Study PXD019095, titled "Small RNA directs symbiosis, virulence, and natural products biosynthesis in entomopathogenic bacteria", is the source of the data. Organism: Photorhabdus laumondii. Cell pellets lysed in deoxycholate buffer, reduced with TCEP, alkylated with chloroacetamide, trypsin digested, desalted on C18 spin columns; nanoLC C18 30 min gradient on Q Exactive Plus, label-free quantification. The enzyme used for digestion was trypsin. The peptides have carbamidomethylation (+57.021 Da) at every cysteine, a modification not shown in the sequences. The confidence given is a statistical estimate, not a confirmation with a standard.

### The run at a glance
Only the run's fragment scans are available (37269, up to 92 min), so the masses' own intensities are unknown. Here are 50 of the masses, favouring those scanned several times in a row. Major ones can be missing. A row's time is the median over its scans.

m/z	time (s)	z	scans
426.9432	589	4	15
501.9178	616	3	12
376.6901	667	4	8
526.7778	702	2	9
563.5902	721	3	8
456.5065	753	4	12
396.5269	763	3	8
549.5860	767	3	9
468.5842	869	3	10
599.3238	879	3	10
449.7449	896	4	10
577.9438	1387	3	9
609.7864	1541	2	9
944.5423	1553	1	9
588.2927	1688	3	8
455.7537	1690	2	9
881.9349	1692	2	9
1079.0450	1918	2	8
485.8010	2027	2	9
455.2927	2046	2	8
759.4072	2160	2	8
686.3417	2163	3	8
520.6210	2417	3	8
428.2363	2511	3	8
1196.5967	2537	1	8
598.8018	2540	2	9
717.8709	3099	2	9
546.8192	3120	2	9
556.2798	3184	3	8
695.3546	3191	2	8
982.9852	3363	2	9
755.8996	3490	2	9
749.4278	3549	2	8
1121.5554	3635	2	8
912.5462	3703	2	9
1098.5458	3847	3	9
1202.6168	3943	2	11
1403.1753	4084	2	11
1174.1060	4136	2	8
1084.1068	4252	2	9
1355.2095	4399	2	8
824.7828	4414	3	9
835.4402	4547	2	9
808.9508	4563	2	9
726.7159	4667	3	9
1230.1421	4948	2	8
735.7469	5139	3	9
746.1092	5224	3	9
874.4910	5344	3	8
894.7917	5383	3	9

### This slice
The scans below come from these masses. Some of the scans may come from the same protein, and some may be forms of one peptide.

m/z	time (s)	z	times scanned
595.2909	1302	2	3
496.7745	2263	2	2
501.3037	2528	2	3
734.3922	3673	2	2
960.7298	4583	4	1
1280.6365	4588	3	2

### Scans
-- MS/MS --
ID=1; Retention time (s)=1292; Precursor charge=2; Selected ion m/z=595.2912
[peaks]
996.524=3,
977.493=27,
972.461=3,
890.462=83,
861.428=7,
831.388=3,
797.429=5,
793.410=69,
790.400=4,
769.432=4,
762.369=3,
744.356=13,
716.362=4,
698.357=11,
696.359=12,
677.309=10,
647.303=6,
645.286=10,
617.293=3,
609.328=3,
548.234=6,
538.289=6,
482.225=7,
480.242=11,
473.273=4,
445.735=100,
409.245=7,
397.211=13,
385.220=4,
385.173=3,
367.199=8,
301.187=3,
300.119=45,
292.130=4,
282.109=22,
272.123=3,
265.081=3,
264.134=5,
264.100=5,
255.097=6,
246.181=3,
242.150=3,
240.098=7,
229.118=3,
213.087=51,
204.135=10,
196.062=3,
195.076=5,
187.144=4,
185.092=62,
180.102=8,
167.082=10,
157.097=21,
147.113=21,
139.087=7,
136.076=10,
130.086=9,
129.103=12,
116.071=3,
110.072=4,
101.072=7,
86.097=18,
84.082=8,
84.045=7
Top hit: DPSPPSAEYVK [0.99]
What each peak is: y1 at 147.113, y2 at 246.181, y3 at 409.245, y4 at 538.289, y5 at 609.328, y6 at 696.359, y7 at 793.410, y7++ at 397.211, y8 at 890.462, y8++ at 445.735, y9 at 977.493, b2 at 213.087, b3 at 300.119, y1-H2O at 129.103, y1-NH3 at 130.086, y9-H2O++ at 480.242, b2-H2O at 195.076, b3-H2O at 282.109, a2 at 185.092, a3 at 272.123, internal PSAE at 385.173, internal PPSAE at 482.225, internal PSAEY at 548.234, internal PPSAEY at 645.286, internal PSAEYV at 647.303, imm E-H2O at 84.045, imm K-NH3 at 84.082, imm Y at 136.076

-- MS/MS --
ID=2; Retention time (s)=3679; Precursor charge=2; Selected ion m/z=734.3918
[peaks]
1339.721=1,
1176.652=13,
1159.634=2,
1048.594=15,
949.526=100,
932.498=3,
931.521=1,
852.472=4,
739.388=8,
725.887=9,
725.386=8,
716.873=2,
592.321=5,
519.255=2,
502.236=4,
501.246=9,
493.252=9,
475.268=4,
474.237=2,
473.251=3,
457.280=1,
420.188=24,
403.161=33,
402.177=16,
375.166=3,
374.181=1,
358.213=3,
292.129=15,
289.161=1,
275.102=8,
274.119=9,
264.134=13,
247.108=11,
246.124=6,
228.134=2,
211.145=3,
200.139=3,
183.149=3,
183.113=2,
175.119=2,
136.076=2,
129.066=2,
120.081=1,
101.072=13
Top hit: QYQVPLFVGFNR [0.99]
What each peak is: y1 at 175.119, y2 at 289.161, y4 at 493.252, y5 at 592.321, y6 at 739.388, y7 at 852.472, y8 at 949.526, y8++ at 475.268, y9 at 1048.594, y10 at 1176.652, y11 at 1339.721, b2 at 292.129, b3 at 420.188, b4 at 519.255, y8-NH3 at 932.498, y10-NH3 at 1159.634, b2-H2O at 274.119, b2-NH3 at 275.102, b3-H2O at 402.177, b3-NH3 at 403.161, b4-H2O at 501.246, a1 at 101.072, a2 at 264.134, precursor-H2O++ at 725.386, internal PL-CO at 183.149, internal QV-CO at 200.139, internal PL at 211.145, internal QV at 228.134, internal PLF at 358.213, internal VPLF at 457.280, imm F at 120.081, imm Y at 136.076, precursor-H2O++ isotope at 725.887

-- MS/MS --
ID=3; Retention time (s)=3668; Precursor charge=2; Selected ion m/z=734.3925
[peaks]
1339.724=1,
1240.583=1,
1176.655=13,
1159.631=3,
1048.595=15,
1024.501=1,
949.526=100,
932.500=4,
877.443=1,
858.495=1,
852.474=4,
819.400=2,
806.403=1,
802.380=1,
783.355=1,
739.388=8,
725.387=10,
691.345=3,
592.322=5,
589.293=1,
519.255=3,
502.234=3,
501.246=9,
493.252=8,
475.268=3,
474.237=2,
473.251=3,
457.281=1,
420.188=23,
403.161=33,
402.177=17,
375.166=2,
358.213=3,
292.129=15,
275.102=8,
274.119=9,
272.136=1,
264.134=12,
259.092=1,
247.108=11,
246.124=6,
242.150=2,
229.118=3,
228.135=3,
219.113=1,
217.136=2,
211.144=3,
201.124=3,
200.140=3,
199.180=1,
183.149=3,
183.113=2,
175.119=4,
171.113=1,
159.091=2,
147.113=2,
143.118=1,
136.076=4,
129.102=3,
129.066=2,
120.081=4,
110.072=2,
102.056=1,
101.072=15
Same precursor as scan 2 and at about the same time. The peaks in common include scan 2's y5, y6, y7, y8, y8++, y9, y10 and y11.
Top hit: QYQVPLFVGFNR [0.99]
What each peak is: y1 at 175.119, y4 at 493.252, y5 at 592.322, y6 at 739.388, y7 at 852.474, y8 at 949.526, y8++ at 475.268, y9 at 1048.595, y10 at 1176.655, y11 at 1339.724, b2 at 292.129, b3 at 420.188, b4 at 519.255, y2-NH3 at 272.136, y8-NH3 at 932.500, y10-NH3 at 1159.631, b2-H2O at 274.119, b2-NH3 at 275.102, b3-H2O at 402.177, b3-NH3 at 403.161, b4-H2O at 501.246, b4-NH3 at 502.234, a1 at 101.072, a2 at 264.134, precursor-H2O++ at 725.387, internal PL-CO at 183.149, internal QV-CO at 200.140, internal PL at 211.144, internal QV at 228.135, internal PLF at 358.213, internal VPLF at 457.281, imm F at 120.081, imm Y at 136.076

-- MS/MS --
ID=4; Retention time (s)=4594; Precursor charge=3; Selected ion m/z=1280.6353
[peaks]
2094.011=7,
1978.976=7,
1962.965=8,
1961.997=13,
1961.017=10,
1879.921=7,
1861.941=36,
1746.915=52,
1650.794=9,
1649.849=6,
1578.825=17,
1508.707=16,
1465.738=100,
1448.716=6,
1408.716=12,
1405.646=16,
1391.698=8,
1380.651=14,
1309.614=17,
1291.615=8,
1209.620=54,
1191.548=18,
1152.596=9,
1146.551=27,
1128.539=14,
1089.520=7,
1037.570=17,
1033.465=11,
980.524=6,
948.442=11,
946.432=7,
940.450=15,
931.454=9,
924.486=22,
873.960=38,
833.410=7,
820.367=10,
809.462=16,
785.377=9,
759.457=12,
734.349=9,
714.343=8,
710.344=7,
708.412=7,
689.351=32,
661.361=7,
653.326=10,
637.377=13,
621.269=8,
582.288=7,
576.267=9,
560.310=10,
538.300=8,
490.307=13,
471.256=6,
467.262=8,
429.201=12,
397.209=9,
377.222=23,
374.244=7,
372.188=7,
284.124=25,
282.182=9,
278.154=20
Top hit: FIIGEEPCSIYAQGSNLVDPAIGQAGDIDTAFIVMK [0.99]
What each peak is: y2 at 278.154, y3 at 377.222, y4 at 490.307, y5 at 637.377, y6 at 708.412, y7 at 809.462, y8 at 924.486, y9 at 1037.570, y10 at 1152.596, y11 at 1209.620, y13 at 1408.716, y14 at 1465.738, y15 at 1578.825, y16 at 1649.849, y17 at 1746.915, y17++ at 873.960, y18 at 1861.941, y19 at 1961.017, b3 at 374.244, b5 at 560.310, b6 at 689.351, b8 at 946.432, b9 at 1033.465, b10 at 1146.551, b11 at 1309.614, b12 at 1380.651, b13 at 1508.707, b18 at 1978.976, y13-NH3 at 1391.698, y14-NH3 at 1448.716, b10-H2O at 1128.539, b11-H2O at 1291.615, a6 at 661.361, internal PAI at 282.182, internal DPA at 284.124, internal GSNL at 372.188, internal DPAI at 397.209, internal IGEE at 429.201, internal PAIGQ at 467.262, internal PAIGQA at 538.300, internal PCSIY at 621.269, y19 isotope at 1961.997

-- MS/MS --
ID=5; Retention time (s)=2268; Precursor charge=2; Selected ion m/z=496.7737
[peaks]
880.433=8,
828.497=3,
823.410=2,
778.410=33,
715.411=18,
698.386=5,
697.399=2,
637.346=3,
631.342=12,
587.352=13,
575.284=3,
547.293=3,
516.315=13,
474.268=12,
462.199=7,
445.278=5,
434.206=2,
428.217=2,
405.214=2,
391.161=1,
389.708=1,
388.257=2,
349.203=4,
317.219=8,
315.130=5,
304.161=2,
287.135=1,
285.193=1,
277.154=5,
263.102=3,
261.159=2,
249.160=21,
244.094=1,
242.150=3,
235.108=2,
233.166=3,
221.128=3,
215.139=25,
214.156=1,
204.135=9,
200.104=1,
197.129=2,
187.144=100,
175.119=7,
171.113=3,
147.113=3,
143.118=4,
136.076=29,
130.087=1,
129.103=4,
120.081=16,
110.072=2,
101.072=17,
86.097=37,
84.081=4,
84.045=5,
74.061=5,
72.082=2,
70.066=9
Top hit: TLFDAGAIGK [0.99]
What each peak is: y1 at 147.113, y2 at 204.135, y3 at 317.219, y4 at 388.257, y5 at 445.278, y6 at 516.315, y7 at 631.342, y8 at 778.410, y8++ at 389.708, b2 at 215.139, y1-H2O at 129.103, y1-NH3 at 130.087, b2-H2O at 197.129, a1 at 74.061, a2 at 187.144, internal IG-CO at 143.118, internal IG at 171.113, internal AGA at 200.104, internal LF-CO at 233.166, internal FD-CO at 235.108, internal GAI at 242.150, internal DAG at 244.094, internal LF at 261.159, internal FD at 263.102, internal DAGA at 315.130, internal FDAG at 391.161, imm K-NH3 at 84.081, imm L/I at 86.097, imm F at 120.081

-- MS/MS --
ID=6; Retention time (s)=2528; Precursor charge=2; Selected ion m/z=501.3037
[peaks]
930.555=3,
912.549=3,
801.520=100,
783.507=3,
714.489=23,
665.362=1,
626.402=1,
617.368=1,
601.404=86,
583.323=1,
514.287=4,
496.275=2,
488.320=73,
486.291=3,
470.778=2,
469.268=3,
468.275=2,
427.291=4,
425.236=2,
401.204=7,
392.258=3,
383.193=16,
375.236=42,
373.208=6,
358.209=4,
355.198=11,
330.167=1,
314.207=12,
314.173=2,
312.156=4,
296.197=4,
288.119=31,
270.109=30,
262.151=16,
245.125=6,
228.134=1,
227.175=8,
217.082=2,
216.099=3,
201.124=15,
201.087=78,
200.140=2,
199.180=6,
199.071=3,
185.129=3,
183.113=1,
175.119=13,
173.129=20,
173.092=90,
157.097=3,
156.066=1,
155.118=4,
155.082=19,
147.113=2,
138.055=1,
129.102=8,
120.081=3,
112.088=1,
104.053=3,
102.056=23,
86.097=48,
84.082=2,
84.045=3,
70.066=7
Top hit: AESLLIISR [0.99]
What each peak is: y1 at 175.119, y2 at 262.151, y3 at 375.236, y4 at 488.320, y5 at 601.404, y6 at 714.489, y7 at 801.520, y8 at 930.555, b2 at 201.087, b3 at 288.119, b4 at 401.204, b5 at 514.287, y2-NH3 at 245.125, y3-NH3 at 358.209, y7-H2O at 783.507, y7-H2O++ at 392.258, y8-H2O at 912.549, b3-H2O at 270.109, b4-H2O at 383.193, b5-H2O at 496.275, a2 at 173.092, a4 at 373.208, a5 at 486.291, internal SL-CO at 173.129, internal SL-H2O at 183.113, internal ES-H2O at 199.071, internal LL-CO at 199.180, internal SL at 201.124, internal ES at 217.082, internal LL at 227.175, internal SLL-H2O at 296.197, internal ESL-H2O at 312.156, internal SLL at 314.207, internal ESL at 330.167, internal SLLI at 427.291, imm E-H2O at 84.045, imm L/I at 86.097, imm E at 102.056, imm R-NH3 at 112.088

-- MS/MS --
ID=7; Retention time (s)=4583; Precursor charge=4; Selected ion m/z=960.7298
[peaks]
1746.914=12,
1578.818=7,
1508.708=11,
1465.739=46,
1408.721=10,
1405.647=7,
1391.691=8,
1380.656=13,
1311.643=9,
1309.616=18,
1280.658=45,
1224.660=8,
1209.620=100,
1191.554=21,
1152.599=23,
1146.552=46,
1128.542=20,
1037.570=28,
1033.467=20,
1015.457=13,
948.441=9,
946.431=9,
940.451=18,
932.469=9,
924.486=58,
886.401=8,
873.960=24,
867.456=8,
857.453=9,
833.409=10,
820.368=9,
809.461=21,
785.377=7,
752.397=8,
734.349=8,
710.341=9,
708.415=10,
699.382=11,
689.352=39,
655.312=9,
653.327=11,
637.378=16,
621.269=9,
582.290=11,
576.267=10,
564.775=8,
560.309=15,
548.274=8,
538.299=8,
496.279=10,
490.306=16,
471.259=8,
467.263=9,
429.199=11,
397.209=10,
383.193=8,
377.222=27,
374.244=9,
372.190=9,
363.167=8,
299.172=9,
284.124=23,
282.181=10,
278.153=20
Same neutral mass as scan 4, in a different charge state and at about the same time. The peaks in common include that scan's y9, y10, y11, y13, y14, y15, y17 and y17++.
Top hit: FIIGEEPCSIYAQGSNLVDPAIGQAGDIDTAFIVMK [0.99]
What each peak is: y2 at 278.153, y3 at 377.222, y4 at 490.306, y5 at 637.378, y6 at 708.415, y7 at 809.461, y8 at 924.486, y9 at 1037.570, y10 at 1152.599, y11 at 1209.620, y12 at 1280.658, y13 at 1408.721, y14 at 1465.739, y15 at 1578.818, y17 at 1746.914, y17++ at 873.960, b3 at 374.244, b5 at 560.309, b6 at 689.352, b8 at 946.431, b9 at 1033.467, b10 at 1146.552, b11 at 1309.616, b12 at 1380.656, b13 at 1508.708, y13-NH3 at 1391.691, b9-H2O at 1015.457, b10-H2O at 1128.542, internal PAI at 282.181, internal DPA at 284.124, internal IGQ at 299.172, internal YAQ at 363.167, internal GSNL at 372.190, internal VDPA at 383.193, internal DPAI at 397.209, internal IGEE at 429.199, internal PAIGQ at 467.263, internal PAIGQA at 538.299, internal PCSIY at 621.269

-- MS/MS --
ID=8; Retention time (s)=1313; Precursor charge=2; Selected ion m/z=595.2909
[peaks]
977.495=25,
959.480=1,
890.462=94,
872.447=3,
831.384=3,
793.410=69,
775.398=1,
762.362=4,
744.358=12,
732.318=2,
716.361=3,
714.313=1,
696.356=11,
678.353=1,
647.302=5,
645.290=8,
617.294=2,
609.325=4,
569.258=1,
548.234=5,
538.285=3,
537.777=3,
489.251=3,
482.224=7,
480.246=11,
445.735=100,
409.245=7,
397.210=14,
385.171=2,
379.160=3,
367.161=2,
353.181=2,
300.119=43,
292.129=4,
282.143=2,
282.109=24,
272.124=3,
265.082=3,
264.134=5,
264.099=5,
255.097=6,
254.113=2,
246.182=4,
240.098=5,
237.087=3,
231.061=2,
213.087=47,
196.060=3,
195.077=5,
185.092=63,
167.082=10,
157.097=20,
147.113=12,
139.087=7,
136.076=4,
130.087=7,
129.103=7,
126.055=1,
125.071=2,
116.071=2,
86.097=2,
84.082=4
The same precursor as scan 1 and at about the same time. Shared peaks include that scan's y4, y5, y6, y7, y7++, y8, y8++ and y9.
Top hit: DPSPPSAEYVK [0.99]
What each peak is: y1 at 147.113, y2 at 246.182, y3 at 409.245, y4 at 538.285, y5 at 609.325, y6 at 696.356, y7 at 793.410, y7++ at 397.210, y8 at 890.462, y8++ at 445.735, y9 at 977.495, y9++ at 489.251, y10++ at 537.777, b2 at 213.087, b3 at 300.119, y1-H2O at 129.103, y1-NH3 at 130.087, y6-H2O at 678.353, y7-H2O at 775.398, y8-H2O at 872.447, y9-H2O at 959.480, y9-H2O++ at 480.246, b2-H2O at 195.077, b3-H2O at 282.109, b4-H2O at 379.160, a2 at 185.092, a3 at 272.124, internal PSP-H2O at 264.134, internal PSP at 282.143, internal PPSA at 353.181, internal PSAE at 385.171, internal PPSAE at 482.224, internal PSAEY at 548.234, internal PPSAEY at 645.290, internal PSAEYV at 647.302, imm K-NH3 at 84.082, imm Y at 136.076

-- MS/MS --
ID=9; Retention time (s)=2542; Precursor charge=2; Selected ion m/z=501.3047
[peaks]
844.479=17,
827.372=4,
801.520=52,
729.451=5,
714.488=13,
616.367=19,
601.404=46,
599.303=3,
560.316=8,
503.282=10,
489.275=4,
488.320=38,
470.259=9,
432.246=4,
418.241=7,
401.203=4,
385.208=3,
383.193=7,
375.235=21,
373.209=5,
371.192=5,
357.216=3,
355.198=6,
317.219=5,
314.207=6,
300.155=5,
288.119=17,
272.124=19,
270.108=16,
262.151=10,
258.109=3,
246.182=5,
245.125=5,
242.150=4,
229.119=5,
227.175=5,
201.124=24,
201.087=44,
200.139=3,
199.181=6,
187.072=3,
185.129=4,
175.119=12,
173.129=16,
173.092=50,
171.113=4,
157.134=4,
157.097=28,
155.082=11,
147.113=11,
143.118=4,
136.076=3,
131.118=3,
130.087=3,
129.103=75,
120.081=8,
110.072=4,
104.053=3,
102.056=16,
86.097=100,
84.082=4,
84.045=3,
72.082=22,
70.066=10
The same precursor as scan 6 and at about the same time. Shared peaks include scan 6's b4, y1, y2, y3, y4, y5, y6 and y7.
Top hit: AESLLIISR [0.99]
What each peak is: y1 at 175.119, y2 at 262.151, y3 at 375.235, y4 at 488.320, y5 at 601.404, y6 at 714.488, y7 at 801.520, b2 at 201.087, b3 at 288.119, b4 at 401.203, y2-NH3 at 245.125, b3-H2O at 270.108, b4-H2O at 383.193, a2 at 173.092, a4 at 373.209, internal SL-CO at 173.129, internal LL-CO at 199.181, internal SL at 201.124, internal LL at 227.175, internal SLL at 314.207, imm E-H2O at 84.045, imm L/I at 86.097, imm E at 102.056

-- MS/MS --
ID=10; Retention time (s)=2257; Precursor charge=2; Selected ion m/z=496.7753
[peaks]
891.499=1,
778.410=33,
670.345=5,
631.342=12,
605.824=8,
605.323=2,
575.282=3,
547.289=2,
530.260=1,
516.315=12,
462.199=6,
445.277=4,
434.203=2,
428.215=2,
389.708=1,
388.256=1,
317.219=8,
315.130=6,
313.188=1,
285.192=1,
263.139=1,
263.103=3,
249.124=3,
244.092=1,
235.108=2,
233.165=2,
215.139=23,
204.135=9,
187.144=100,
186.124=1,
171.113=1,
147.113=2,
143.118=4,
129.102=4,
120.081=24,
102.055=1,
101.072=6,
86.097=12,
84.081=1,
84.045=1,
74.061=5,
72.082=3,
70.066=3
The same precursor as scan 5 and at about the same time. The peaks in common include that scan's y2, y3, y4, y5, y6, y7, y8 and y8++.
Top hit: TLFDAGAIGK [0.99]
What each peak is: y1 at 147.113, y2 at 204.135, y3 at 317.219, y4 at 388.256, y5 at 445.277, y6 at 516.315, y7 at 631.342, y8 at 778.410, y8++ at 389.708, y9 at 891.499, b2 at 215.139, y1-H2O at 129.102, y2-H2O at 186.124, b5-H2O at 530.260, a1 at 74.061, a2 at 187.144, internal IG-CO at 143.118, internal IG at 171.113, internal FD-CO at 235.108, internal DAG at 244.092, internal FD at 263.103, internal AGAI at 313.188, internal DAGA at 315.130, imm K-NH3 at 84.081, imm L/I at 86.097, imm F at 120.081

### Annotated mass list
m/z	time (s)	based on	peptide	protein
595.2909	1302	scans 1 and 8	DPSPPSAEYVK	iolG
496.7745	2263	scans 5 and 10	TLFDAGAIGK	iolG
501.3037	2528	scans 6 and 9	AESLLIISR	iolG
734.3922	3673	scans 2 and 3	QYQVPLFVGFNR	iolG
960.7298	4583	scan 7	FIIGEEPCSIYAQGSNLVDPAIGQAGDIDTAFIVMK	iolG
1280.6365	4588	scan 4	FIIGEEPCSIYAQGSNLVDPAIGQAGDIDTAFIVMK	iolG

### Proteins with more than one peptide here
- Scans 1, 2, 3, 4, 5, 6, 7, 8, 9 and 10: 5 peptides of Inositol 2-dehydrogenase (iolG, A0A6L9JH77). These scans cover residues 110-121, 132-161 and 180-215 of its 328 residues.